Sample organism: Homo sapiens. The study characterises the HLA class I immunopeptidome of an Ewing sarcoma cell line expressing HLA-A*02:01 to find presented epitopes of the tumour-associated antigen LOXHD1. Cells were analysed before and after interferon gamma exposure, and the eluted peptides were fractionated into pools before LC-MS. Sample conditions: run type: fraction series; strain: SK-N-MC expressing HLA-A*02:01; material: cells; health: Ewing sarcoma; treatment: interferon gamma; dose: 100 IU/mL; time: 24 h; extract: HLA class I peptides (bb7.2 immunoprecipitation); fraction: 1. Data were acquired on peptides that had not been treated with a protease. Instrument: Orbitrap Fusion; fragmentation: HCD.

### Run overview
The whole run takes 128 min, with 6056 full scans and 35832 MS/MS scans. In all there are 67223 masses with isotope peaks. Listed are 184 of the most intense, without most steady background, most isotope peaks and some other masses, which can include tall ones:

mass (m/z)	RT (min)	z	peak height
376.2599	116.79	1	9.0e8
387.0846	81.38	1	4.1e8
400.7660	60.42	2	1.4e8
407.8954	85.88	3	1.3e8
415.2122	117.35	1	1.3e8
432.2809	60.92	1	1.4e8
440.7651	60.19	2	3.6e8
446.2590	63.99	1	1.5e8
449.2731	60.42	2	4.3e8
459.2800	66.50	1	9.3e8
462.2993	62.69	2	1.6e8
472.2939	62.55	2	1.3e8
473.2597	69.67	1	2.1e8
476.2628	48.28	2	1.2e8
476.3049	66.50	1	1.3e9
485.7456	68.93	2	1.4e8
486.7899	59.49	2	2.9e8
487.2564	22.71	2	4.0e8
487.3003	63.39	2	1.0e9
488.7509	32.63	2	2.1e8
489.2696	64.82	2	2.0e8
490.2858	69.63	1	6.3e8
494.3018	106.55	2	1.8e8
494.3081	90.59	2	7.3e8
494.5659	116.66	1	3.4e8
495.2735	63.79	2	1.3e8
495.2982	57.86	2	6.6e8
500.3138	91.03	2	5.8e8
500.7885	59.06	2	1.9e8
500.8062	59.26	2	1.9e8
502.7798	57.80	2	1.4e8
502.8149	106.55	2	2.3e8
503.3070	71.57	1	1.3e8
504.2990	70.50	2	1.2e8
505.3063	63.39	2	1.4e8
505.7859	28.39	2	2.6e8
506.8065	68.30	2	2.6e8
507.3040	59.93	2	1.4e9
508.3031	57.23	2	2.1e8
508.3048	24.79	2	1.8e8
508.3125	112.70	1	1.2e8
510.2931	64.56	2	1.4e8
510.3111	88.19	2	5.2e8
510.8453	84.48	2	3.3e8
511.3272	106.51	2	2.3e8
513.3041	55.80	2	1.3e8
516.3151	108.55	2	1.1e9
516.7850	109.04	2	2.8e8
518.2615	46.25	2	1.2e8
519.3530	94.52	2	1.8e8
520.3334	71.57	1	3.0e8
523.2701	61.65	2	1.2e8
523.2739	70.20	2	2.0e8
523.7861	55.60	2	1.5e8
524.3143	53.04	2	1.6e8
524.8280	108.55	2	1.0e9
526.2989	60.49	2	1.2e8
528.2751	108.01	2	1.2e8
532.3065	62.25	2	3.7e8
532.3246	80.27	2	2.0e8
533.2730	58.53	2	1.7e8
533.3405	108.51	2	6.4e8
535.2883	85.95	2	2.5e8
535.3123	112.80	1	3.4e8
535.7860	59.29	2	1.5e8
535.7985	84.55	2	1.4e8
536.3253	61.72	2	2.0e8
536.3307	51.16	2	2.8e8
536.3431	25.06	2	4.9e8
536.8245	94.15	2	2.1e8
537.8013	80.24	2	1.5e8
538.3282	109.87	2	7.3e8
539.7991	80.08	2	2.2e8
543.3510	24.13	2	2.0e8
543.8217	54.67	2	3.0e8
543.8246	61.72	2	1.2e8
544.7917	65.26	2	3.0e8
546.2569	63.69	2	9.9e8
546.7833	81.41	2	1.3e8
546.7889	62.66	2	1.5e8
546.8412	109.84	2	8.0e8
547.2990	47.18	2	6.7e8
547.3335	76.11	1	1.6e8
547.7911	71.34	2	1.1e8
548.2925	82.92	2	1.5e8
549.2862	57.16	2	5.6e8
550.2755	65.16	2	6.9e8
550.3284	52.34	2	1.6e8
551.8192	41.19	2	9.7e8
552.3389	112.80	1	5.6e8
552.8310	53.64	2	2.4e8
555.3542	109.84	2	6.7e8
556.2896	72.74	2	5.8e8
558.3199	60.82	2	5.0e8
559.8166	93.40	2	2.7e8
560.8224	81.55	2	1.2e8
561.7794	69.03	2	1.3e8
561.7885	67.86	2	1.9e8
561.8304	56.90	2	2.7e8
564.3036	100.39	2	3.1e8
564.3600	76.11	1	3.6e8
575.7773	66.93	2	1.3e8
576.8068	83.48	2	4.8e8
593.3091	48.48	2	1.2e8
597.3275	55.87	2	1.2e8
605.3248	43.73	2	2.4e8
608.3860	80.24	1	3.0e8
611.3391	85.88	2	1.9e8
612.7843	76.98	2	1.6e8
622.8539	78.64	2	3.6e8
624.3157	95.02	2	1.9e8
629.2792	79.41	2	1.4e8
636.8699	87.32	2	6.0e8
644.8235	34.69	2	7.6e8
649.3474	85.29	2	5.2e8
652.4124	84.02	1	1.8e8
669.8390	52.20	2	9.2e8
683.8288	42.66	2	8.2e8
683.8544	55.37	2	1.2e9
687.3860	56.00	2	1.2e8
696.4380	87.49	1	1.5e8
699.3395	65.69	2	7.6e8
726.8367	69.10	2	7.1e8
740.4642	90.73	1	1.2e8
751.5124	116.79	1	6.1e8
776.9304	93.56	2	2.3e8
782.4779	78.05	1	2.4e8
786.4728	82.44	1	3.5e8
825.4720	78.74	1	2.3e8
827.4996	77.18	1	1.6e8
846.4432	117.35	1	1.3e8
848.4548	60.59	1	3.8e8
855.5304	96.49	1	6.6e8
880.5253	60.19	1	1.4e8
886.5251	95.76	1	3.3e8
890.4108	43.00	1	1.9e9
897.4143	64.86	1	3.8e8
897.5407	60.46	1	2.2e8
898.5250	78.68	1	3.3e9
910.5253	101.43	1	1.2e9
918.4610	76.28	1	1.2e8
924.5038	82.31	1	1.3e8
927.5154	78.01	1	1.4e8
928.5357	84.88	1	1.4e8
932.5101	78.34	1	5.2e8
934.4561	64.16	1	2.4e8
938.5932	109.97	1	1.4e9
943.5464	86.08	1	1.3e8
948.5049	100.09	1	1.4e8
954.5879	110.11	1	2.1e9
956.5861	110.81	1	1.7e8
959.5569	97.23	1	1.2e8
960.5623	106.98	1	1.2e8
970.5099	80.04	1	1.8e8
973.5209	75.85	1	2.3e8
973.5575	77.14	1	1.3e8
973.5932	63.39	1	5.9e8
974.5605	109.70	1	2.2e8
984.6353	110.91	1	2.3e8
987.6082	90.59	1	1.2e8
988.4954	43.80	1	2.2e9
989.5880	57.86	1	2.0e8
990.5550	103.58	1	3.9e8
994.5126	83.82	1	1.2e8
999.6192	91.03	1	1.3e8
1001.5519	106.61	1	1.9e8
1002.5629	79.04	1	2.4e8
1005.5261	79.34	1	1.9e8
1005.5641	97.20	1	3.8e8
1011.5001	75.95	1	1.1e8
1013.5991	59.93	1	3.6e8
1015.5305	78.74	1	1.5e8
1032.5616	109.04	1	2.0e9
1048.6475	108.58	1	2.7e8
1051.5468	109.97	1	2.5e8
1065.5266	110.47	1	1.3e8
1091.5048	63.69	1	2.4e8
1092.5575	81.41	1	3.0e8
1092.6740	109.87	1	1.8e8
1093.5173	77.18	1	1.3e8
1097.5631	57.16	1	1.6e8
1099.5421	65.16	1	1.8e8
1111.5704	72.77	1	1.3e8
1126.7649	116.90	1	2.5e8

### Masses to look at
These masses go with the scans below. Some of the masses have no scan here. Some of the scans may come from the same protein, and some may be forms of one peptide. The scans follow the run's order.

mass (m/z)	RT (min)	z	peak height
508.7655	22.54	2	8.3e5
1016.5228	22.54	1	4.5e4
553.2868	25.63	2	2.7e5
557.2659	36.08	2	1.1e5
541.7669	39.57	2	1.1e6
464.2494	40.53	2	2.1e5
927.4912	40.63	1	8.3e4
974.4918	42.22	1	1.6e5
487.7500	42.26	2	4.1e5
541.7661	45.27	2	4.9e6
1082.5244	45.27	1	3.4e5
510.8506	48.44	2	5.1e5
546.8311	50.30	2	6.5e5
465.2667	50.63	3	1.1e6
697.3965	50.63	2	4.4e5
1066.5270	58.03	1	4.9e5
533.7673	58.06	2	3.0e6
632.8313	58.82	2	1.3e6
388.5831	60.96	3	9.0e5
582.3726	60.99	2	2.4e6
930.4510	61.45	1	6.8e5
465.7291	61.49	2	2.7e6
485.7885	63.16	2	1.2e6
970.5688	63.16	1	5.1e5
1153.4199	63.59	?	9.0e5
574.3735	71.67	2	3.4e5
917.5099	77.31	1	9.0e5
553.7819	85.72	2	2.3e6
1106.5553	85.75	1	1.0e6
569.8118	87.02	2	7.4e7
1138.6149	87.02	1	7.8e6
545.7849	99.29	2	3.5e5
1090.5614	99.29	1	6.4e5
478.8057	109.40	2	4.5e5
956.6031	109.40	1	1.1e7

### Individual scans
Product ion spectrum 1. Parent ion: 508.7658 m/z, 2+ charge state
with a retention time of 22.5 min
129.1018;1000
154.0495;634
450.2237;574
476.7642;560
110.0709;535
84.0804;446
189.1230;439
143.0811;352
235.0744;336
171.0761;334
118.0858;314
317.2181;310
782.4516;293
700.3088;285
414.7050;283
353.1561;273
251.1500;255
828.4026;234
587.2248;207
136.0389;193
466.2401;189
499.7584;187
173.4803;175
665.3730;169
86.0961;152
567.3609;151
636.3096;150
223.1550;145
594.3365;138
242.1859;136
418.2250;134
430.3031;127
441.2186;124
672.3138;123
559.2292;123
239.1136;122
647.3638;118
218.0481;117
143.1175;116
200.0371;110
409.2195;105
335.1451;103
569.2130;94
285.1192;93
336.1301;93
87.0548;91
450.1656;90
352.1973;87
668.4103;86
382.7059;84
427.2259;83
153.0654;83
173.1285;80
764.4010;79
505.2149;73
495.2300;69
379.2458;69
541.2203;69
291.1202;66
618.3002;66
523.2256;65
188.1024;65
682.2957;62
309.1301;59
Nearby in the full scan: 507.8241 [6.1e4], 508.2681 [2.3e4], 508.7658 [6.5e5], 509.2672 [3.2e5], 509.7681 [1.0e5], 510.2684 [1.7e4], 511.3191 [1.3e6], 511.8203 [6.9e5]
Assignment: SM[+15.9949]NTHLKAV
Assignment confidence: 0.99
From: Small nuclear ribonucleoprotein Sm D1 (SNRPD1, P62314)
Ions assigned:
84.0804: Imm-K-17
86.0961: Imm-L/I
87.0548: Imm-N
110.0709: Imm-H
118.0858: y1
171.0761: b2-64
189.1230: y2
235.0744: b2
285.1192: b3-64
317.2181: y3
335.1451: internal NTH-18
352.1973: internal THL
353.1561: internal NTH
379.2458: internal HLK
414.7050: b7^2+
430.3031: y4
441.2186: b8-18^2+
450.1656: b4
450.2237: b8^2+
466.2401: internal NTHL
476.7642: prec-64^2+
499.7584: prec-18^2+
523.2256: b5-64
559.2292: a5
567.3609: y5
569.2130: b5-18
587.2248: b5
636.3096: b6-64
668.4103: y6
672.3138: a6
682.2957: b6-18
700.3088: b6
764.4010: b7-64
782.4516: y7
828.4026: b7

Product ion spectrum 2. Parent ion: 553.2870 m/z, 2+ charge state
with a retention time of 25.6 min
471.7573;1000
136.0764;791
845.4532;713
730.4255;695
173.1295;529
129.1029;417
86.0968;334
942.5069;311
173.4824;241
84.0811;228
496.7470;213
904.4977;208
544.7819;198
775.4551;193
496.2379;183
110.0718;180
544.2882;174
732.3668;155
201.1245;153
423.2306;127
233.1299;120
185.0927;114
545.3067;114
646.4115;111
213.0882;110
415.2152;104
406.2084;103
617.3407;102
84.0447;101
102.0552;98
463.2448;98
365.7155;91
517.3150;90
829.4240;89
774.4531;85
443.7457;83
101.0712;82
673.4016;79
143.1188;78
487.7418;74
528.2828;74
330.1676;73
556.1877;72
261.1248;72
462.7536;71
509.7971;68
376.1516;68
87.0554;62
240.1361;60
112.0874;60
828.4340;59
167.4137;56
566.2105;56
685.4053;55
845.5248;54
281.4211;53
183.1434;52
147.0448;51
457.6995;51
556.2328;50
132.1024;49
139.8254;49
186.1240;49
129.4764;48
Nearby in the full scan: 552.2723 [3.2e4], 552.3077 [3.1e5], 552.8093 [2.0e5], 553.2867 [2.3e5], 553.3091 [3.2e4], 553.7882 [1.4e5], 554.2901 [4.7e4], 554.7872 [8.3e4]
Assignment: YPDGKREQI
Assignment confidence: 0.95
From: UBX domain-containing protein 7 (UBXN7, O94888)
Ions assigned:
84.0447: Imm-E-18
84.0811: Imm-K-17
86.0968: Imm-L/I
101.0712: Imm-Q
102.0552: Imm-E
112.0874: Imm-R-17
132.1024: y1
136.0764: Imm-Y
185.0927: internal PD-28
186.1240: internal GK
213.0882: internal PD
233.1299: a2
261.1248: b2
365.7155: y6^2+
376.1516: b3
423.2306: y7^2+
462.7536: y8-18^2+
463.2448: y8-17^2+
471.7573: y8^2+
487.7418: b8^2+
528.2828: y4-17
544.2882: prec-18^2+
545.3067: y4
673.4016: y5
730.4255: y6
828.4340: y7-17
845.4532: y7
942.5069: y8

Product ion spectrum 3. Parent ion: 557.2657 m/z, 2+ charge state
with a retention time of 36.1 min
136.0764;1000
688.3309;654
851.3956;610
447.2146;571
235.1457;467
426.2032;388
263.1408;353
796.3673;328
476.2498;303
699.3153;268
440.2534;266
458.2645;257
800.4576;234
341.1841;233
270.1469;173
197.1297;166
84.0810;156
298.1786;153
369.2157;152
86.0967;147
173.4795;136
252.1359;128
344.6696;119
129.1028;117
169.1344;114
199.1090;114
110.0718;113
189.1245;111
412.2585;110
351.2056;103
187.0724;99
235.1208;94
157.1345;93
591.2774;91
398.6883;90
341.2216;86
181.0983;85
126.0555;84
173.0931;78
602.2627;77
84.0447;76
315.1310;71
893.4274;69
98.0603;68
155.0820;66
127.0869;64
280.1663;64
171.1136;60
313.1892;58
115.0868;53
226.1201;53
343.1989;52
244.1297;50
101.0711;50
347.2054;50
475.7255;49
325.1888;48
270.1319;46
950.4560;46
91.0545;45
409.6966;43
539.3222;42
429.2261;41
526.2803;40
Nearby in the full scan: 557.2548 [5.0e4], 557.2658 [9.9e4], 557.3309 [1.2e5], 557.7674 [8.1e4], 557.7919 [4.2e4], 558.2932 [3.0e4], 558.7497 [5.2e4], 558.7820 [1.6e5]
Assignment: YVYPDERTA
Assignment confidence: 0.98
From: Histone-lysine N-methyltransferase SETD7 (SETD7, Q8WTS6)
Ions assigned:
84.0447: Imm-E-18
136.0764: Imm-Y
173.0931: y2-18
235.1457: a2
263.1408: b2
344.6696: y6^2+
347.2054: y3
426.2032: b3
476.2498: y4
591.2774: y5
688.3309: y6
851.3956: y7
950.4560: y8

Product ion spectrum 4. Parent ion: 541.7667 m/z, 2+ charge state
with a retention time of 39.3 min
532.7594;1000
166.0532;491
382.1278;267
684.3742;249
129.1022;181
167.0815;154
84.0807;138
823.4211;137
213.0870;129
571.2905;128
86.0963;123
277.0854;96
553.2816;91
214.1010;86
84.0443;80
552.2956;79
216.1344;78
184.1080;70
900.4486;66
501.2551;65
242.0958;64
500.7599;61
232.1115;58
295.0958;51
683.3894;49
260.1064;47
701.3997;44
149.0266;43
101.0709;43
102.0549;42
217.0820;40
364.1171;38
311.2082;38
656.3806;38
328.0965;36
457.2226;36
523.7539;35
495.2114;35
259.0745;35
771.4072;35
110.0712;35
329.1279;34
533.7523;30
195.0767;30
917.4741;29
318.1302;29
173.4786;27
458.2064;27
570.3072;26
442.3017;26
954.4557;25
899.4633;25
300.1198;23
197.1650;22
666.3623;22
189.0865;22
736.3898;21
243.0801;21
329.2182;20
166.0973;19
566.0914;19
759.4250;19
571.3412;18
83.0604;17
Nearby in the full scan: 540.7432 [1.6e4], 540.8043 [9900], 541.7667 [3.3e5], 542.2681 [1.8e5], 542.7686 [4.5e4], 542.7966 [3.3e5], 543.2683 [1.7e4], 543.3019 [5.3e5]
Assignment: QMSKLISEM[+15.9949]
Assignment confidence: 0.99
From: Gamma-interferon-inducible protein 16 (IFI16, Q16666)
Ions assigned:
84.0443: Imm-E-18
84.0807: Imm-K-17
86.0963: Imm-L/I
101.0709: a1
102.0549: Imm-E
166.0532: y1
189.0865: internal SE-28
216.1344: internal SK
217.0820: internal SE
232.1115: a2
242.0958: b2-18
243.0801: b2-17
260.1064: b2
277.0854: y2-18
295.0958: y2
311.2082: internal SKL-18
318.1302: y3-64
329.1279: b3-18
329.2182: internal SKL
364.1171: y3-18
382.1278: y3
442.3017: internal SKLI
457.2226: b4-18
458.2064: b4-17
495.2114: y4
532.7594: prec-18^2+
570.3072: b5-18
571.2905: b5-17
683.3894: b6-18
684.3742: b6-17
701.3997: b6
736.3898: y6
759.4250: y7-64
771.4072: b7-17
823.4211: y7
899.4633: b8-18
900.4486: b8-17
917.4741: b8
954.4557: y8

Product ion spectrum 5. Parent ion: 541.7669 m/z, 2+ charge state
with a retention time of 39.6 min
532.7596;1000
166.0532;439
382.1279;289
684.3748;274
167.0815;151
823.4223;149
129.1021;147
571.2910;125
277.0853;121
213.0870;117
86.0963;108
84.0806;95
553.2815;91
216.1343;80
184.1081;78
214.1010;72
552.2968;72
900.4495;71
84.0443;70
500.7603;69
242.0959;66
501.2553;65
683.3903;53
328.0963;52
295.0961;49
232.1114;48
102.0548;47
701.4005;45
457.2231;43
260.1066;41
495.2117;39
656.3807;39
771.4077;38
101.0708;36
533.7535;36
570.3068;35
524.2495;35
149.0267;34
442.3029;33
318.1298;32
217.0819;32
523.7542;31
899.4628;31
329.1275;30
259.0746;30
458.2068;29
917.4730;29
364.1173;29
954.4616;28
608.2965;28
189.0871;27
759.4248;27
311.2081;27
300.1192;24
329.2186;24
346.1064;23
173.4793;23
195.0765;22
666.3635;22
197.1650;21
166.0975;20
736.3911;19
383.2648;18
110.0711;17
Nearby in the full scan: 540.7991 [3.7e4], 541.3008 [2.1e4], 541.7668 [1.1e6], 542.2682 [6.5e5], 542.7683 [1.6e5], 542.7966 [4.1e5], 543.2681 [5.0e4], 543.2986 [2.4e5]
The same precursor as scan 4 and at about the same time. Shared peaks include scan 4's b8, y1, y2, y3, y4, y6, y7 and y8.
Assignment: QMSKLISEM[+15.9949]
Assignment confidence: 0.99
From: Gamma-interferon-inducible protein 16 (IFI16, Q16666)
Ions assigned:
84.0443: Imm-E-18
84.0806: Imm-K-17
86.0963: Imm-L/I
101.0708: a1
102.0548: Imm-E
166.0532: y1
189.0871: internal SE-28
216.1343: internal SK
217.0819: internal SE
232.1114: a2
242.0959: b2-18
260.1066: b2
277.0853: y2-18
295.0961: y2
311.2081: internal SKL-18
318.1298: y3-64
329.1275: b3-18
329.2186: internal SKL
364.1173: y3-18
382.1279: y3
442.3029: internal SKLI
457.2231: b4-18
458.2068: b4-17
495.2117: y4
532.7596: prec-18^2+
570.3068: b5-18
571.2910: b5-17
608.2965: y5
683.3903: b6-18
684.3748: b6-17
701.4005: b6
736.3911: y6
759.4248: y7-64
771.4077: b7-17
823.4223: y7
899.4628: b8-18
900.4495: b8-17
917.4730: b8
954.4616: y8

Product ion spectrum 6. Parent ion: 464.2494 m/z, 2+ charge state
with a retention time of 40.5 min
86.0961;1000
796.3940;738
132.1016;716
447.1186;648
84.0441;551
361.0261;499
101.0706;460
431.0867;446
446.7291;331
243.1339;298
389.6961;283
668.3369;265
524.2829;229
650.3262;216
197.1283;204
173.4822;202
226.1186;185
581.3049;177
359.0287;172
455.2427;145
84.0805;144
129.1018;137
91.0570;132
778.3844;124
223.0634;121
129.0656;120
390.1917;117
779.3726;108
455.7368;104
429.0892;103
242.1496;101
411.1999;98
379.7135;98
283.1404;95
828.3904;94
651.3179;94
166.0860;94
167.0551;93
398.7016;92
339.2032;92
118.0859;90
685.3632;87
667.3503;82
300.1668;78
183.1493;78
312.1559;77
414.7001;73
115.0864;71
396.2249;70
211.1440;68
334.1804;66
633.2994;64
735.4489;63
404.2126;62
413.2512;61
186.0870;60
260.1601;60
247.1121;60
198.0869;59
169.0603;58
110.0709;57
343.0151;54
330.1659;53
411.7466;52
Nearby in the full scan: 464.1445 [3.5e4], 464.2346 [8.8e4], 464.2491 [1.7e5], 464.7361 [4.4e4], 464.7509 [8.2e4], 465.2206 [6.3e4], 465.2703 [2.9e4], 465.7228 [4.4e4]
Assignment: LPQGQGSQL
Assignment confidence: 0.98
From: 182 kDa tankyrase-1-binding protein (TNKS1BP1, Q9C0C2)
Ions assigned:
84.0441: Imm-Q-17
86.0961: Imm-L/I
101.0706: Imm-Q
132.1016: y1
183.1493: a2
186.0870: internal QG
211.1440: b2
226.1186: internal PQ
242.1496: y2-18
243.1339: y2-17
260.1601: y2
283.1404: internal PQG
330.1659: y3-17
339.2032: b3
396.2249: b4
404.2126: y4
411.1999: internal PQGQ
455.2427: prec-18^2+
455.7368: prec-17^2+
524.2829: b5
581.3049: b6
650.3262: b7-18
668.3369: b7
778.3844: b8-18
779.3726: b8-17
796.3940: b8

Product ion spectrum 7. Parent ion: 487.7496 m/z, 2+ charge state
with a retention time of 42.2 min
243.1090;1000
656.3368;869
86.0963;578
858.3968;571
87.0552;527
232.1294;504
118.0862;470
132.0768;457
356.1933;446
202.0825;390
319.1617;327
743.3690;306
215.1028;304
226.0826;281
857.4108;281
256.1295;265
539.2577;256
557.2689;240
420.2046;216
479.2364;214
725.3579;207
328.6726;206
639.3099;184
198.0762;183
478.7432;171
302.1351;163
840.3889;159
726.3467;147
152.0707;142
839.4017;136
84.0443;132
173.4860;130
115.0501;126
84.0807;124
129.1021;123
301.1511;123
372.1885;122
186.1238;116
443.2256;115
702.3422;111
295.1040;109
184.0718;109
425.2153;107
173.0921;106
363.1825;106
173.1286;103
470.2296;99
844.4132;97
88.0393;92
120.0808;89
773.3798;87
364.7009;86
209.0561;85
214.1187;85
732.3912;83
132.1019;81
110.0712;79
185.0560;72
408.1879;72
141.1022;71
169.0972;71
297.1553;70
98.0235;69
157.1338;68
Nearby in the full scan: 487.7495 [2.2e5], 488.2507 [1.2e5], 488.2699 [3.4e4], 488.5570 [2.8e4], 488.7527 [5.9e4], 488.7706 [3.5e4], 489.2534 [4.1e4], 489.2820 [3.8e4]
Assignment: NQISNVSNV
Assignment confidence: 0.99
From: Nuclear receptor coactivator 2 (NCOA2, Q15596)
Ions assigned:
84.0443: Imm-Q-17
86.0963: Imm-L/I
87.0552: a1
118.0862: y1
184.0718: internal SN-18
202.0825: internal SN
214.1187: y2-18
215.1028: y2-17
226.0826: b2-17
232.1294: y2
243.1090: b2
301.1511: y3-18
302.1351: y3-17
319.1617: y3
356.1933: b3
425.2153: b4-18
443.2256: b4
478.7432: prec-18^2+
479.2364: prec-17^2+
539.2577: b5-18
557.2689: b5
639.3099: b6-17
656.3368: b6
725.3579: b7-18
726.3467: b7-17
732.3912: y7
743.3690: b7
839.4017: b8-18
840.3889: b8-17
857.4108: b8

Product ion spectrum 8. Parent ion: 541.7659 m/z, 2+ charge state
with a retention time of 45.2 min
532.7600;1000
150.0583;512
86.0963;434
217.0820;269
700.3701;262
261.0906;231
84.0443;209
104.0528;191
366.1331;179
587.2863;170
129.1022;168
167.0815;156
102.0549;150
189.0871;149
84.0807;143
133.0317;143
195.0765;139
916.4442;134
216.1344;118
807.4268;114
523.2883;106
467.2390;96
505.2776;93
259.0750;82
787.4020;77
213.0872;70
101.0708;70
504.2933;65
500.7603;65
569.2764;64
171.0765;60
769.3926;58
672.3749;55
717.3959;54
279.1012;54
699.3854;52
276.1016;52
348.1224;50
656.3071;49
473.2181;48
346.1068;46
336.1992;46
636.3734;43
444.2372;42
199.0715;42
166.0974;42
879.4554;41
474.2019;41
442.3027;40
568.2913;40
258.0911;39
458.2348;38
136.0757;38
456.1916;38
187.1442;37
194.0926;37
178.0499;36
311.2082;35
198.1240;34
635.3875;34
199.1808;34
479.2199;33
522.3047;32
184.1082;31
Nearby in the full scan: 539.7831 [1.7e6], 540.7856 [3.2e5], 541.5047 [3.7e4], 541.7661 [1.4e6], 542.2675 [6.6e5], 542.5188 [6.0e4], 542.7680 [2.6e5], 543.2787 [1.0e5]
Assignment: QM[+15.9949]SKLISEM
Assignment confidence: 0.99
From: Gamma-interferon-inducible protein 16 (IFI16, Q16666)
Ions assigned:
84.0443: Imm-E-18
84.0807: Imm-K-17
86.0963: Imm-L/I
101.0708: a1
102.0549: Imm-E
104.0528: Imm-M
150.0583: y1
189.0871: internal SE-28
198.1240: internal SK-18
199.0715: internal SE-18
216.1344: internal SK
217.0820: internal SE
258.0911: b2-18
259.0750: b2-17
261.0906: y2-18
276.1016: b2
279.1012: y2
346.1068: b3-17
348.1224: y3-18
366.1331: y3
442.3027: internal SKLI
458.2348: b8-18^2+
467.2390: b8^2+
473.2181: b4-18
474.2019: b4-17
479.2199: y4
532.7600: prec-18^2+
587.2863: b5-17
699.3854: b6-18
700.3701: b6-17
717.3959: b6
787.4020: b7-17
807.4268: y7
916.4442: b8-17

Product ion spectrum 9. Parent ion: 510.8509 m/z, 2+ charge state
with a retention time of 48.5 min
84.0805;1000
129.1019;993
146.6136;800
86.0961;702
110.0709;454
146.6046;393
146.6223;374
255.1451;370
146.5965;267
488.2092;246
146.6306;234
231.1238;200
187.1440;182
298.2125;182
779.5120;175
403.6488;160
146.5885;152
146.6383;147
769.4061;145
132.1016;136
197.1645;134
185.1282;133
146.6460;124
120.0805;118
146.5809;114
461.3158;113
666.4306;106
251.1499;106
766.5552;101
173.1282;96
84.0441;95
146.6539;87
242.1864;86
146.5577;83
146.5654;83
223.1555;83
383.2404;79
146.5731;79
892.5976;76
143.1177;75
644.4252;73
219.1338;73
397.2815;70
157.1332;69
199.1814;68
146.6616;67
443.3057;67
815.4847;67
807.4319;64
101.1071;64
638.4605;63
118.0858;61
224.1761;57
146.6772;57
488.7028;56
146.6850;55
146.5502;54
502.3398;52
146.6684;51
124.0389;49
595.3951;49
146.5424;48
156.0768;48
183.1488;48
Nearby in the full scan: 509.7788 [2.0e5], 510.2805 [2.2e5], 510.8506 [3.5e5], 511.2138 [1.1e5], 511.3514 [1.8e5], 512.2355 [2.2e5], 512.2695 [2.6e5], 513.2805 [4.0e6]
Assignment: KLLALVKHV
Assignment confidence: 0.99
From: UBX domain-containing protein 7 (UBXN7, O94888)
Ions assigned:
84.0805: Imm-K-17
86.0961: Imm-L/I
101.1071: a1
110.0709: Imm-H
118.0858: y1
224.1761: b2-18
242.1864: b2
255.1451: y2
298.2125: internal LLA
383.2404: y3
397.2815: internal LALV
443.3057: b8-18^2+
502.3398: prec-17^2+
595.3951: y5
638.4605: b6
666.4306: y6
766.5552: b7
779.5120: y7
892.5976: y8

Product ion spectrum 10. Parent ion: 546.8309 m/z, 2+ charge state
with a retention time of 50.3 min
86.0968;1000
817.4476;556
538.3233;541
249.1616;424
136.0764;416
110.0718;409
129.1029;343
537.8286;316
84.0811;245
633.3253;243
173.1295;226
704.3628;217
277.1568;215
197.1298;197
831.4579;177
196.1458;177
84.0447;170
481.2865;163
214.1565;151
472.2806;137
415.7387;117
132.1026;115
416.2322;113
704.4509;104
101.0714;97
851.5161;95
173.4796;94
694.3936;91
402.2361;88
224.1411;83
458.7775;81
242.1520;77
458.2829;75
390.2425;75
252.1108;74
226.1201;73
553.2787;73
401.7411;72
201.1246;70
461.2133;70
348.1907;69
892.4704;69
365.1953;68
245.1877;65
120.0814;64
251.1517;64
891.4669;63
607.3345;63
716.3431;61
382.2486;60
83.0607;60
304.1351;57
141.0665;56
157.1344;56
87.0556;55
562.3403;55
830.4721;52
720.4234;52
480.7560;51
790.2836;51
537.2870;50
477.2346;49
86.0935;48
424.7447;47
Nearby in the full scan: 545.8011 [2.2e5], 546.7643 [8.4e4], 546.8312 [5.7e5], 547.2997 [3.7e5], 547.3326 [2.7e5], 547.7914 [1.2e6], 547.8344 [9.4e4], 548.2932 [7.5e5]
Assignment: QLNKLNHLL
Assignment confidence: 0.98
From: HAUS augmin-like complex subunit 3 (HAUS3, Q68CZ6)
Ions assigned:
84.0447: Imm-Q-17
84.0811: Imm-K-17
86.0968: Imm-L/I
87.0556: Imm-N
101.0714: a1
110.0718: Imm-H
132.1026: y1
214.1565: a2
224.1411: b2-18
242.1520: b2
245.1877: y2
251.1517: internal HL
252.1108: internal NH
365.1953: internal LNH
382.2486: y3
415.7387: b7-18^2+
416.2322: b7-17^2+
424.7447: b7^2+
472.2806: b8-18^2+
481.2865: b8^2+
537.8286: prec-18^2+
538.3233: prec-17^2+
694.3936: b6-17
830.4721: b7-18
831.4579: b7-17
851.5161: y7

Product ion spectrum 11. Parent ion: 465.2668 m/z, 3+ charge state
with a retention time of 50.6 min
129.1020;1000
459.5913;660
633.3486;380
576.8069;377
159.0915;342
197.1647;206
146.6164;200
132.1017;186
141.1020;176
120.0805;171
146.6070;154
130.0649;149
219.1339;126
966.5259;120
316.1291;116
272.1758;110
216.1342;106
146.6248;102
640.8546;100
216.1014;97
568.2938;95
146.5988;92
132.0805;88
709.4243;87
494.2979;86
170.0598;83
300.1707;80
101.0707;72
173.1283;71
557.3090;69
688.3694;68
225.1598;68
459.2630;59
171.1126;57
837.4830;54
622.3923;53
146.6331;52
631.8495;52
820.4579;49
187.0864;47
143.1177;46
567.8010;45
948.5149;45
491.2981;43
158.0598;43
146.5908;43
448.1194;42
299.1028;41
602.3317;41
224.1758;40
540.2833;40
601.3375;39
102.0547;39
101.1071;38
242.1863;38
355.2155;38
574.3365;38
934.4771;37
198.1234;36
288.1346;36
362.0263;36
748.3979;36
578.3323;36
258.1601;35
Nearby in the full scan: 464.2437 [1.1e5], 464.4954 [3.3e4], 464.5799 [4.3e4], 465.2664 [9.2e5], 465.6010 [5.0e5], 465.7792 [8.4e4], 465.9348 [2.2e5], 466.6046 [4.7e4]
Assignment: KIWEQSKKFSL
Assignment confidence: 0.99
From: Sterile alpha motif domain-containing protein 9 (SAMD9, Q5K651)
Ions assigned:
101.0707: Imm-Q
101.1071: a1
102.0547: Imm-E
120.0805: Imm-F
132.1017: y1
159.0915: Imm-W
198.1234: internal SK-18
216.1342: internal SK
219.1339: y2
224.1758: b2-18
225.1598: b2-17
242.1863: b2
272.1758: internal IW-28
288.1346: internal WE-28
300.1707: internal IW
316.1291: internal WE
355.2155: y6^2+
459.2630: prec-18^3+
459.5913: prec-17^3+
491.2981: internal SKKF
494.2979: y4
540.2833: b4-17
557.3090: b4
567.8010: y9-18^2+
568.2938: y9-17^2+
576.8069: y9^2+
622.3923: y5
631.8495: b10^2+
633.3486: y10^2+
709.4243: y6
820.4579: y7-17
837.4830: y7
948.5149: y8-18
966.5259: y8

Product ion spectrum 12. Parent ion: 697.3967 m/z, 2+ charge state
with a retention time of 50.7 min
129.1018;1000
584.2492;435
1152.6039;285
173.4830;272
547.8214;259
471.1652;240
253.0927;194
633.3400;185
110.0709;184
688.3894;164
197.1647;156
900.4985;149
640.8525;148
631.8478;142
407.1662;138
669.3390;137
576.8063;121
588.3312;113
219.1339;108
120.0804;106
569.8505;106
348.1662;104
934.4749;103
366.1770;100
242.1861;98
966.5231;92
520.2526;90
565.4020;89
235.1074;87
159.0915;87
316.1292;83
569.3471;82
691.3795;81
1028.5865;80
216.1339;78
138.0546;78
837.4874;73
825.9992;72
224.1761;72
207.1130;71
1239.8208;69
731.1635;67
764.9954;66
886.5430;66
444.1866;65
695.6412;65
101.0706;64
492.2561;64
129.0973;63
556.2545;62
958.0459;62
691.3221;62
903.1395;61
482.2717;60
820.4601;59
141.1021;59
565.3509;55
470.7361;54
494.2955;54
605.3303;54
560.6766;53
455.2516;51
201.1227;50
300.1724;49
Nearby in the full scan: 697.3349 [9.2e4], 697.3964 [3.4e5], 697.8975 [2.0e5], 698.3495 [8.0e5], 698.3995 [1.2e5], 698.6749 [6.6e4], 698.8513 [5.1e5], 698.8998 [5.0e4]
The same neutral mass as scan 11, in a different charge state and at about the same time. The peaks in common include that scan's b2, b10^2+, y2, y4, y7, y8 and y9^2+.
Assignment: KIWEQSKKFSL
Assignment confidence: 0.99
From: Sterile alpha motif domain-containing protein 9 (SAMD9, Q5K651)
Ions assigned:
101.0706: Imm-Q
120.0804: Imm-F
159.0915: Imm-W
201.1227: y2-18
219.1339: y2
224.1761: b2-18
242.1861: b2
444.1866: internal WEQ
494.2955: y4
576.8063: y9^2+
588.3312: b9^2+
631.8478: b10^2+
688.3894: prec-18^2+
820.4601: y7-17
837.4874: y7
900.4985: b7
966.5231: y8
1028.5865: b8
1152.6039: y9

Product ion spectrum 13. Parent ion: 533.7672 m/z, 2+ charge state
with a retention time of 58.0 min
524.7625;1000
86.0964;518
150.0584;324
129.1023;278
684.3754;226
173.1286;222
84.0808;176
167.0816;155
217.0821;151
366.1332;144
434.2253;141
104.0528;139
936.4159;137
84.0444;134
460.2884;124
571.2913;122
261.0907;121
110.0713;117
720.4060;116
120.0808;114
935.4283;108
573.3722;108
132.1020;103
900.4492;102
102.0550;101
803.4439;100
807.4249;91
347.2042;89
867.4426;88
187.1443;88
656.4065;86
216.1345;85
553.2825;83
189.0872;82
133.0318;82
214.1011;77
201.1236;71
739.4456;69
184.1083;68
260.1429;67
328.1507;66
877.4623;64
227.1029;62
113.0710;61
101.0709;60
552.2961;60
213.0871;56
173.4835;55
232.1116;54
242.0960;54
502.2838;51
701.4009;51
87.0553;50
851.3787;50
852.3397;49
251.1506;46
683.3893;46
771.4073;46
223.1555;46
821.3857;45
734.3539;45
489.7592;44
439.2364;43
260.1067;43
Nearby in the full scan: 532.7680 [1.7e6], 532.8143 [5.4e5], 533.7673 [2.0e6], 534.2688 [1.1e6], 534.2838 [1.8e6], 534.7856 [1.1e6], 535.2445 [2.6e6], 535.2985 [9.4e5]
Compared with scan 8, this peptide measures about 16.00 Da lighter. The peaks in common include that scan's y1, y3 and y7. Shifted by that mass: that scan's b2 to 260.1067, b6 to 701.4009.
Assignment: QMSKLISEM
Assignment confidence: 0.95
From: Gamma-interferon-inducible protein 16 (IFI16, Q16666)
Ions assigned:
84.0444: Imm-E-18
84.0808: Imm-K-17
86.0964: Imm-L/I
101.0709: a1
102.0550: Imm-E
104.0528: Imm-M
150.0584: y1
173.1286: internal IS-28
189.0872: internal SE-28
201.1236: internal IS
216.1345: internal SK
217.0821: internal SE
232.1116: a2
242.0960: b2-18
260.1067: b2
261.0907: y2-18
366.1332: y3
524.7625: prec-18^2+
571.2913: b5-17
683.3893: b6-18
684.3754: b6-17
701.4009: b6
771.4073: b7-17
807.4249: y7
900.4492: b8-17

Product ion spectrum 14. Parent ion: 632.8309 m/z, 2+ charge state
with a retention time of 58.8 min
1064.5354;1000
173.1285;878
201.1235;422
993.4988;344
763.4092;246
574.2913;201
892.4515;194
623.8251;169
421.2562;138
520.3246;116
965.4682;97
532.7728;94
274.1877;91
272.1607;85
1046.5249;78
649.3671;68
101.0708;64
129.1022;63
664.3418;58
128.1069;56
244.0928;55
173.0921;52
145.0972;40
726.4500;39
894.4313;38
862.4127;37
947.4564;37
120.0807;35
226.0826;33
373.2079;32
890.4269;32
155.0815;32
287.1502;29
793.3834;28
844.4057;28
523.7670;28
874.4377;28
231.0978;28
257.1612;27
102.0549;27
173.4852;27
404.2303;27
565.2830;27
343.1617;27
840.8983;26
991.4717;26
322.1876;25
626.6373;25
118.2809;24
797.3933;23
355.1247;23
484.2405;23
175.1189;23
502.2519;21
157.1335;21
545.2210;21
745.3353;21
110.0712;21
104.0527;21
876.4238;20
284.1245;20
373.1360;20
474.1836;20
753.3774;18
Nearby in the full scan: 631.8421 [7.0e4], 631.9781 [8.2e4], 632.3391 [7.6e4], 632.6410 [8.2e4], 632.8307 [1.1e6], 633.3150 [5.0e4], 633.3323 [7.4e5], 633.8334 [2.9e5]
Assignment: TVATENEVFRV
Assignment confidence: 0.99
From: Gamma-interferon-inducible protein 16 (IFI16, Q16666)
Ions assigned:
102.0549: Imm-E
120.0807: Imm-F
145.0972: internal AT-28
155.0815: internal AT-18
173.0921: internal AT
173.1285: a2
201.1235: b2
226.0826: internal EN-18
231.0978: internal TE
244.0928: internal EN
257.1612: y2-17
272.1607: b3
274.1877: y2
343.1617: internal NEV
355.1247: internal ENE-18
373.1360: internal ENE
373.2079: b4
404.2303: y3-17
421.2562: y3
474.1836: internal TENE
484.2405: b5-18
502.2519: b5
520.3246: y4
523.7670: y9-18^2+
532.7728: y9^2+
565.2830: b10-18^2+
574.2913: b10^2+
623.8251: prec-18^2+
649.3671: y5
745.3353: b7
763.4092: y6
844.4057: b8
874.4377: y7-18
892.4515: y7
991.4717: b9
993.4988: y8
1046.5249: y9-18
1064.5354: y9

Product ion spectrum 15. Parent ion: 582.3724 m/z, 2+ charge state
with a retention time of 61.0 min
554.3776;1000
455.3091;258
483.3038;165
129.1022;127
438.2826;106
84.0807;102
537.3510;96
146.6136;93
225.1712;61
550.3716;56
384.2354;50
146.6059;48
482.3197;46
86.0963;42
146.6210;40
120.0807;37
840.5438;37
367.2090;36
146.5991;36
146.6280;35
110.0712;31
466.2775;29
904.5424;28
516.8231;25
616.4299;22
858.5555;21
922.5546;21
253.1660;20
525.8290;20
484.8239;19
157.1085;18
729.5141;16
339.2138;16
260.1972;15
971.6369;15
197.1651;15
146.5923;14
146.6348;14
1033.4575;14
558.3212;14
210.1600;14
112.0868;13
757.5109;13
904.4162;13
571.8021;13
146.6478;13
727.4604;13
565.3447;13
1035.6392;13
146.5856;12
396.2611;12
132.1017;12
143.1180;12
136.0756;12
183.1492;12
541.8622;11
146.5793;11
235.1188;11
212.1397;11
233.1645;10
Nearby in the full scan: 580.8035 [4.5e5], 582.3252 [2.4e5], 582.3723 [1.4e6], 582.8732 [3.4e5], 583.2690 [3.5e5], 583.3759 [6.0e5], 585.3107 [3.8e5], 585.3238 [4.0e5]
Assignment: KLVRFLM[+15.9949]KL
Assignment confidence: 0.90
From: Small nuclear ribonucleoprotein Sm D1 (SNRPD1, P62314)
Ions assigned:
84.0807: Imm-K-17
86.0963: Imm-L/I
112.0868: Imm-R-17
120.0807: Imm-F
132.1017: y1
260.1972: y2
516.8231: b8^2+
550.3716: prec-64^2+
729.5141: a6
757.5109: b6
840.5438: b7-64
858.5555: y7-64
904.5424: b7
922.5546: y7
971.6369: y8-64
1035.6392: y8

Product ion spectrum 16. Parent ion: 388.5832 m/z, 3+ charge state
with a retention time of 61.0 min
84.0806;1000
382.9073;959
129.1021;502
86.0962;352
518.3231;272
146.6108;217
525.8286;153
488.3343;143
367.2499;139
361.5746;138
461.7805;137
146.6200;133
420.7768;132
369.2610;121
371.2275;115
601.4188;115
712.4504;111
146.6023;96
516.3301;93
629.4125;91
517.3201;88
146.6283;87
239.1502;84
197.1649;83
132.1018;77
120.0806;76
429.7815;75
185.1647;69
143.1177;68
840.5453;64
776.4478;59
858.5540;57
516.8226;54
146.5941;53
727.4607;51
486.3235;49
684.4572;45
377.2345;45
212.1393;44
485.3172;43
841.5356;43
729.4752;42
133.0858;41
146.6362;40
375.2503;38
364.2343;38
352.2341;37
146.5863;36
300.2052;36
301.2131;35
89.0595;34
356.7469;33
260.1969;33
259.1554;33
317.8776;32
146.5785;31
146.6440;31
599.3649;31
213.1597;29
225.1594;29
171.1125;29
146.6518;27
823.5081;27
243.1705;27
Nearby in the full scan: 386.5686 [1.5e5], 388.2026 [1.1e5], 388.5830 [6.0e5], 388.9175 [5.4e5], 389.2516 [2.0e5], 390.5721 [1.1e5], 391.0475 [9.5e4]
Same neutral mass as scan 15, at another charge and at about the same time. Shared peaks include scan 15's b8^2+, y1 and y2.
Assignment: KLVRFLM[+15.9949]KL
Assignment confidence: 0.99
From: Small nuclear ribonucleoprotein Sm D1 (SNRPD1, P62314)
Ions assigned:
84.0806: Imm-K-17
86.0962: Imm-L/I
120.0806: Imm-F
132.1018: y1
225.1594: b2-17
243.1705: y2-17
260.1969: y2
367.2499: prec-64^3+
369.2610: internal LVR
382.9073: prec-17^3+
429.7815: y7-64^2+
461.7805: y7^2+
486.3235: y8-64^2+
516.3301: internal LVRF
516.8226: b8^2+
518.3231: y8^2+
840.5453: b7-64
858.5540: y7-64

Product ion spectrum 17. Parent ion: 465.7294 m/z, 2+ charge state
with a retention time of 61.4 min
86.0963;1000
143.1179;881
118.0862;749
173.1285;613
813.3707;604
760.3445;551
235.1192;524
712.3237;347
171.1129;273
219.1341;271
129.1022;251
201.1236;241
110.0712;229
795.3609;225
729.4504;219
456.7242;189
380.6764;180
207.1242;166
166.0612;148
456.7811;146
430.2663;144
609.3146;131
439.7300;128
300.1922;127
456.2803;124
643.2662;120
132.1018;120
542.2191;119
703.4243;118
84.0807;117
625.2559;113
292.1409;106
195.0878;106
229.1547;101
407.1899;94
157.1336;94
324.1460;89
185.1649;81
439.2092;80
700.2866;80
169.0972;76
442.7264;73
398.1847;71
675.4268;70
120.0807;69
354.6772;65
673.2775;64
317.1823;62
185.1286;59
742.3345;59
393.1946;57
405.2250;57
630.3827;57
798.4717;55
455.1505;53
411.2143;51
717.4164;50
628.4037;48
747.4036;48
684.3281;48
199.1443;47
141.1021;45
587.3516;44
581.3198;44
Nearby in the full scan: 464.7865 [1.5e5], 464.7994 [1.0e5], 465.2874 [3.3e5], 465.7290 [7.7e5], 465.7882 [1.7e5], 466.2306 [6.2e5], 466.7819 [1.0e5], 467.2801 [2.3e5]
Assignment: GLPHGFCTV
Assignment confidence: 0.99
From: Histone-lysine N-methyltransferase SETD7 (SETD7, Q8WTS6)
Ions assigned:
86.0963: Imm-L/I
110.0712: Imm-H
118.0862: y1
120.0807: Imm-F
143.1179: a2
171.1129: b2
195.0878: internal HG
201.1236: y2-18
207.1242: internal PH-28
219.1341: y2
235.1192: internal PH
292.1409: internal PHG
380.6764: y7^2+
398.1847: b8-18^2+
405.2250: b4
407.1899: b8^2+
439.2092: internal PHGF
456.7242: prec-18^2+
542.2191: internal PHGFC
581.3198: a6
609.3146: b6
643.2662: internal PHGFCT
684.3281: a7
712.3237: b7
742.3345: y7-18
760.3445: y7
795.3609: b8-18
813.3707: b8
Apparently also in the isolation window: SLTSKIPAL (2+), giving y1 132.1018, y3 300.1922, y6 628.4037, b6 630.3827, y7 729.4504, b8 798.4717

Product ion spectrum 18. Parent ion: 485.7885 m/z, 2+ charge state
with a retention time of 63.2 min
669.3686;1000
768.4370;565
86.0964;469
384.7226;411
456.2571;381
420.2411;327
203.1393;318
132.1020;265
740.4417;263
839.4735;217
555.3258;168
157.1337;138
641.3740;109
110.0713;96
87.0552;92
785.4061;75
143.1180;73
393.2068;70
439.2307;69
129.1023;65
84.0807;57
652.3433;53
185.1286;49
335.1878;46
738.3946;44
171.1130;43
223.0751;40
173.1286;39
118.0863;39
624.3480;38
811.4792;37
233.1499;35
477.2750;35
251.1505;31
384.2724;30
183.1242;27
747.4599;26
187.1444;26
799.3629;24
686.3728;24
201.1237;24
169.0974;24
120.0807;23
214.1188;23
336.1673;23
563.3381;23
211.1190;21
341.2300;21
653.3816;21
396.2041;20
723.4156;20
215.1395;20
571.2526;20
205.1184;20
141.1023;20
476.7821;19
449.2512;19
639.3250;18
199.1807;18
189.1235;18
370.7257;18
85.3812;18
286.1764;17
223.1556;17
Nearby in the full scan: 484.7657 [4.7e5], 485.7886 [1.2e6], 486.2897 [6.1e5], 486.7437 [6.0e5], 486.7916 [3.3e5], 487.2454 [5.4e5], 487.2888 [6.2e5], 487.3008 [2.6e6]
Assignment: RALDVNVAL
Assignment confidence: 0.99
From: Retinol-binding protein 1 (RBP1, P09455)
Ions assigned:
86.0964: Imm-L/I
87.0552: Imm-N
132.1020: y1
143.1180: internal VA-28
171.1130: internal VA
185.1286: y2-18
203.1393: y2
211.1190: b2-17
214.1188: internal VN
335.1878: b6^2+
341.2300: b3
384.7226: b7^2+
420.2411: b8^2+
439.2307: b4-17
456.2571: b4
476.7821: prec-18^2+
477.2750: prec-17^2+
555.3258: b5
641.3740: a6
652.3433: b6-17
669.3686: b6
740.4417: a7
768.4370: b7
811.4792: a8
839.4735: b8

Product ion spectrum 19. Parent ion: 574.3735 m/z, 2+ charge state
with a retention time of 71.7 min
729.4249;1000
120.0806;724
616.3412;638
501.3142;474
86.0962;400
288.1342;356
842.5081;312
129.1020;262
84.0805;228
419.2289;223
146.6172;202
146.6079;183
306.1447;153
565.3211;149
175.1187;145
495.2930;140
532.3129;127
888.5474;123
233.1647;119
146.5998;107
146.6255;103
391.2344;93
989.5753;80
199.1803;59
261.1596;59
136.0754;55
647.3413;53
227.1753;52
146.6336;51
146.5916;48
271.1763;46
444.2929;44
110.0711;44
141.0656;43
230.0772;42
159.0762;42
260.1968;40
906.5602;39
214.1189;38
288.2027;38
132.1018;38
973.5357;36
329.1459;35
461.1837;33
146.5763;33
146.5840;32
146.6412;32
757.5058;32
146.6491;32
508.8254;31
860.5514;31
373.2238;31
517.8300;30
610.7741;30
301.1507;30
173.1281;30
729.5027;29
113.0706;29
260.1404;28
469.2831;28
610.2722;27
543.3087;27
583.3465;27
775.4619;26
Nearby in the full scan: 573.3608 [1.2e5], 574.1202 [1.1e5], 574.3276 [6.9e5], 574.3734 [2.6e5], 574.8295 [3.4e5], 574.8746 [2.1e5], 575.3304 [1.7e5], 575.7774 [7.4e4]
Assignment: no reliable match

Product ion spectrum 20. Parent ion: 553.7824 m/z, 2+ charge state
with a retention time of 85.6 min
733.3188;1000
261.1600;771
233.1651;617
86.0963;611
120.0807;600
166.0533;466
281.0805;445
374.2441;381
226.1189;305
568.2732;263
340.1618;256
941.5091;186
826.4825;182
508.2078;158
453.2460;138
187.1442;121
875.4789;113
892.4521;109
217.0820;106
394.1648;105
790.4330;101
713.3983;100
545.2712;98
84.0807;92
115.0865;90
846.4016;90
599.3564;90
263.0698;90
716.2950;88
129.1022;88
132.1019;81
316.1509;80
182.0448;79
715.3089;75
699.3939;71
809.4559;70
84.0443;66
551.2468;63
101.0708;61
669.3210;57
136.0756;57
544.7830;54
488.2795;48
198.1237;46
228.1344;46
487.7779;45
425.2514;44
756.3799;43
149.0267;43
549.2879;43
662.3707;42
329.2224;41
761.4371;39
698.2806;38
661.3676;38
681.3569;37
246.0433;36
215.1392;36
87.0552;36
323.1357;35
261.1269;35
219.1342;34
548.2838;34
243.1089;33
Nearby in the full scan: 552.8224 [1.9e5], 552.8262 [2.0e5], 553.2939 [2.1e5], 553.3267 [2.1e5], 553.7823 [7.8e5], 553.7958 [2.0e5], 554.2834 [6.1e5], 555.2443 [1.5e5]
Assignment: FLLPQNLDM[+15.9949]
Assignment confidence: 0.99
From: MutS protein homolog 5 (MSH5, O43196)
Ions assigned:
84.0443: Imm-Q-17
86.0963: Imm-L/I
87.0552: Imm-N
101.0708: Imm-Q
120.0807: Imm-F
166.0533: y1
198.1237: internal PQ-28
217.0820: y2-64
226.1189: internal PQ
228.1344: internal NL
233.1651: a2
243.1089: internal QN
261.1600: b2
263.0698: y2-18
281.0805: y2
340.1618: internal PQN
374.2441: b3
394.1648: y3
453.2460: internal LPQN
508.2078: y4
545.2712: prec-17^2+
568.2732: internal PQNLD
599.3564: b5
669.3210: y6-64
713.3983: b6
715.3089: y6-18
716.2950: y6-17
733.3188: y6
809.4559: b7-17
826.4825: b7
846.4016: y7
941.5091: b8

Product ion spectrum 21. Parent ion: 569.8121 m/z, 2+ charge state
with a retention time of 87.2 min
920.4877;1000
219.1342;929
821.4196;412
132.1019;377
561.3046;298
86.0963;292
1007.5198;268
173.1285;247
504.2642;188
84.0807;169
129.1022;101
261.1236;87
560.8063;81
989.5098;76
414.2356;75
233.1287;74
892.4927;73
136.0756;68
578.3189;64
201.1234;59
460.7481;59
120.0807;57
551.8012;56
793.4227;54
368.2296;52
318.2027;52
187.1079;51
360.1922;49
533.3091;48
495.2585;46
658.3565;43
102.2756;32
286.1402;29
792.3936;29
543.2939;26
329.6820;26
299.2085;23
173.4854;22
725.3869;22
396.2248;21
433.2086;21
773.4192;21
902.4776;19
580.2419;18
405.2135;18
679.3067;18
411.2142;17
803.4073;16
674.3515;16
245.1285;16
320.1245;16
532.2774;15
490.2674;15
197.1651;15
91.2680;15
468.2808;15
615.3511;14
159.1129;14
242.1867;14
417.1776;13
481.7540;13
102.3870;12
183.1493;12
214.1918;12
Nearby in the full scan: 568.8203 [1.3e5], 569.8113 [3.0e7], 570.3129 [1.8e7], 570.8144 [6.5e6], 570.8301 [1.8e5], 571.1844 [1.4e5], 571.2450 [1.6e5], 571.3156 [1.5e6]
Assignment: KLGDFPYVSI
Assignment confidence: 0.99
From: UBX domain-containing protein 7 (UBXN7, O94888)
Ions assigned:
84.0807: Imm-K-17
86.0963: Imm-L/I
120.0807: Imm-F
132.1019: y1
136.0756: Imm-Y
159.1129: internal VS-28
187.1079: internal VS
201.1234: y2-18
214.1918: a2
219.1342: y2
233.1287: internal PY-28
242.1867: b2
245.1285: internal FP
261.1236: internal PY
286.1402: internal LGD
299.2085: b3
318.2027: y3
320.1245: internal GDF
329.6820: b6^2+
360.1922: internal PYV
396.2248: b4-18
411.2142: b7^2+
414.2356: b4
417.1776: internal GDFP
433.2086: internal LGDF
460.7481: b8^2+
495.2585: b9-18^2+
504.2642: b9^2+
533.3091: a5
543.2939: b5-18
560.8063: prec-18^2+
561.3046: b5
578.3189: y5
658.3565: b6
725.3869: y6
793.4227: a7
803.4073: b7-18
821.4196: b7
892.4927: a8
902.4776: b8-18
920.4877: b8
989.5098: b9-18
1007.5198: b9

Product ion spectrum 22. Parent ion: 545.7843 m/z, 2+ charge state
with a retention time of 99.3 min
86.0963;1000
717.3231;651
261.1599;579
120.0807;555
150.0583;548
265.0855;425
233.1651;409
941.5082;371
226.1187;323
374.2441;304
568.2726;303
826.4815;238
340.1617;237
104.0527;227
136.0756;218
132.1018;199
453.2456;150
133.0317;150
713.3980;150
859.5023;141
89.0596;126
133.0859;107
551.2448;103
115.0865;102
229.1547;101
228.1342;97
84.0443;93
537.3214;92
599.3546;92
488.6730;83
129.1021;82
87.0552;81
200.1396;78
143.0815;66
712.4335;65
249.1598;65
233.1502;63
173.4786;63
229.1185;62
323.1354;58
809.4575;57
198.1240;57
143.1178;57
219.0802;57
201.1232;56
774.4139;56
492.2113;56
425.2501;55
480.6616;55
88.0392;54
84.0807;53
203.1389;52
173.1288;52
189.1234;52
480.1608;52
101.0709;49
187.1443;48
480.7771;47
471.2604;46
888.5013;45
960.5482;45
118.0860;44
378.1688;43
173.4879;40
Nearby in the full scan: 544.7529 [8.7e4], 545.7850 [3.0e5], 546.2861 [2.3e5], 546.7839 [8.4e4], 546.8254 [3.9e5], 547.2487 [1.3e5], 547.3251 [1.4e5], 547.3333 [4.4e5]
Against scan 20, the neutral mass is about 16.00 Da lighter. Shared peaks include scan 20's b2, b3, b5, b6, b7 and b8. Moved by the same mass: that scan's y1 to 150.0583, y2 to 265.0855, y3 to 378.1688, y4 to 492.2113, y6 to 717.3231.
Assignment: FLLPQNLDM
Assignment confidence: 0.99
From: MutS protein homolog 5 (MSH5, O43196)
Ions assigned:
84.0443: Imm-Q-17
86.0963: Imm-L/I
87.0552: Imm-N
88.0392: Imm-D
101.0709: Imm-Q
104.0527: Imm-M
120.0807: Imm-F
150.0583: y1
198.1240: internal PQ-28
200.1396: internal NL-28
201.1232: internal LD-28
226.1187: internal PQ
228.1342: internal NL
229.1185: internal LD
233.1651: a2
261.1599: b2
265.0855: y2
340.1617: internal PQN
374.2441: b3
378.1688: y3
453.2456: internal LPQN
492.2113: y4
568.2726: internal PQNLD
599.3546: b5
713.3980: b6
717.3231: y6
809.4575: b7-17
826.4815: b7
941.5082: b8

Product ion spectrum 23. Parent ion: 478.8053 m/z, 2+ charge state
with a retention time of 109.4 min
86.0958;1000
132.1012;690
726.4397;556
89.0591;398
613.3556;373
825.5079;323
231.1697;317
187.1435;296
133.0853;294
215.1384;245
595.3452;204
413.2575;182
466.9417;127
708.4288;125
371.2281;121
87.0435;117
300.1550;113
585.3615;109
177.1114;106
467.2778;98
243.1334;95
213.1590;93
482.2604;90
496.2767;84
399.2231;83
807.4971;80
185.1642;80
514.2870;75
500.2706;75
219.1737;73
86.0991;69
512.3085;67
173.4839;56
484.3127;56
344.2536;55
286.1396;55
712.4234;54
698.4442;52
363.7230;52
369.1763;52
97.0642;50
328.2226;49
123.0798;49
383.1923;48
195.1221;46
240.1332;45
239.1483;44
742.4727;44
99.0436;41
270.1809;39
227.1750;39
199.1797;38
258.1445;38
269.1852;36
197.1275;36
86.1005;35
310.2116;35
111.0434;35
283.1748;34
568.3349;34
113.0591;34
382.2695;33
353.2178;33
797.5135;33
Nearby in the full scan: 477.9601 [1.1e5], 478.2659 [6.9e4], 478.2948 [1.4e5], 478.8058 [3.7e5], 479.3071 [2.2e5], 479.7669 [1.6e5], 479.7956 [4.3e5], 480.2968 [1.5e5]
Assignment: TLLEGVIVL
Assignment confidence: 0.99
From: FHF complex subunit HOOK interacting protein 2A (FHIP2A, Q5W0V3)
Ions assigned:
86.0958: Imm-L/I
132.1012: y1
187.1435: a2
197.1275: b2-18
199.1797: internal LL-28
213.1590: y2-18
215.1384: b2
227.1750: internal LL
231.1697: y2
243.1334: internal LE
270.1809: internal GVI
286.1396: internal EGV
300.1550: internal LEG
310.2116: b3-18
328.2226: b3
344.2536: y3
399.2231: internal LEGV
496.2767: b5-18
514.2870: b5
585.3615: a6
595.3452: b6-18
613.3556: b6
698.4442: a7
708.4288: b7-18
726.4397: b7
742.4727: y7
797.5135: a8
807.4971: b8-18
825.5079: b8

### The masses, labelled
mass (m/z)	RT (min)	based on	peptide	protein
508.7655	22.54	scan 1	SM[+15.9949]NTHLKAV	SNRPD1
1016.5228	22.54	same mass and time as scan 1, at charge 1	SM[+15.9949]NTHLKAV	SNRPD1
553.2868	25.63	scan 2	YPDGKREQI	UBXN7
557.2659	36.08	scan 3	YVYPDERTA	SETD7
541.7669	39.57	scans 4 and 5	QMSKLISEM[+15.9949]	IFI16
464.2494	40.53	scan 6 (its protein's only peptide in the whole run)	LPQGQGSQL	TNKS1BP1 (rests on one peptide)
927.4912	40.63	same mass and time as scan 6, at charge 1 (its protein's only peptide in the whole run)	LPQGQGSQL	TNKS1BP1 (rests on one peptide)
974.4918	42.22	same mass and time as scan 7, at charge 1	NQISNVSNV	NCOA2
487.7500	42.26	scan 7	NQISNVSNV	NCOA2
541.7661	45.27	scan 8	QM[+15.9949]SKLISEM	IFI16
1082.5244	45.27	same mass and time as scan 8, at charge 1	QM[+15.9949]SKLISEM	IFI16
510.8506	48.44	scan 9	KLLALVKHV	UBXN7
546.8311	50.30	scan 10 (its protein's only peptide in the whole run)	QLNKLNHLL	HAUS3 (rests on one peptide)
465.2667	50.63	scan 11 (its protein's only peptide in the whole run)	KIWEQSKKFSL	SAMD9 (rests on one peptide)
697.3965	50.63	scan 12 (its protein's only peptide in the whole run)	KIWEQSKKFSL	SAMD9 (rests on one peptide)
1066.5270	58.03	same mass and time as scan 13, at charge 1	QMSKLISEM	IFI16
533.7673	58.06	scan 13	QMSKLISEM	IFI16
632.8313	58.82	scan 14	TVATENEVFRV	IFI16
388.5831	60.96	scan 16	KLVRFLM[+15.9949]KL	SNRPD1
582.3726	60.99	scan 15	KLVRFLM[+15.9949]KL	SNRPD1
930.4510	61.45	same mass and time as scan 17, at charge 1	GLPHGFCTV	SETD7
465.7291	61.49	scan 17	GLPHGFCTV	SETD7
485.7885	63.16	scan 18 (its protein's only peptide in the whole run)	RALDVNVAL	RBP1 (rests on one peptide)
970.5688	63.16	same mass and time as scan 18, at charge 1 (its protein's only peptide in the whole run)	RALDVNVAL	RBP1 (rests on one peptide)
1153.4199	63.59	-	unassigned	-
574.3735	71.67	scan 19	unassigned	-
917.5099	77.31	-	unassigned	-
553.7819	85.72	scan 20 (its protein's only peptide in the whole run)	FLLPQNLDM[+15.9949]	MSH5 (rests on one peptide)
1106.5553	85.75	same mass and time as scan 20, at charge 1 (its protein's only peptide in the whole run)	FLLPQNLDM[+15.9949]	MSH5 (rests on one peptide)
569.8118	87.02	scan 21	KLGDFPYVSI	UBXN7
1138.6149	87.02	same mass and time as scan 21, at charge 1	KLGDFPYVSI	UBXN7
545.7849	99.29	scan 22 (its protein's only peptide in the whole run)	FLLPQNLDM	MSH5 (rests on one peptide)
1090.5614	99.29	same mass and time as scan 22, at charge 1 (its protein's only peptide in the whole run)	FLLPQNLDM	MSH5 (rests on one peptide)
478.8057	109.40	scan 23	TLLEGVIVL	FHIP2A
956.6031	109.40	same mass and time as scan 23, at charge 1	TLLEGVIVL	FHIP2A

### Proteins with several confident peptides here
- Scans 1, 15 and 16: 2 peptides of Small nuclear ribonucleoprotein Sm D1 (SNRPD1, P62314). These scans cover residues 2-10 and 35-43 of its 119 residues.
- Scans 2, 9 and 21: 3 peptides of UBX domain-containing protein 7 (UBXN7, O94888). These scans cover residues 221-230, 419-427 and 434-442 of its 489 residues.
- Scans 3 and 17: 2 peptides of Histone-lysine N-methyltransferase SETD7 (SETD7, Q8WTS6). These scans cover residues 20-28 and 146-154 of its 366 residues.
- Scans 4, 5, 8, 13 and 14: 2 peptides of Gamma-interferon-inducible protein 16 (IFI16, Q16666). These scans cover residues 374-382 and 603-613 of its 785 residues.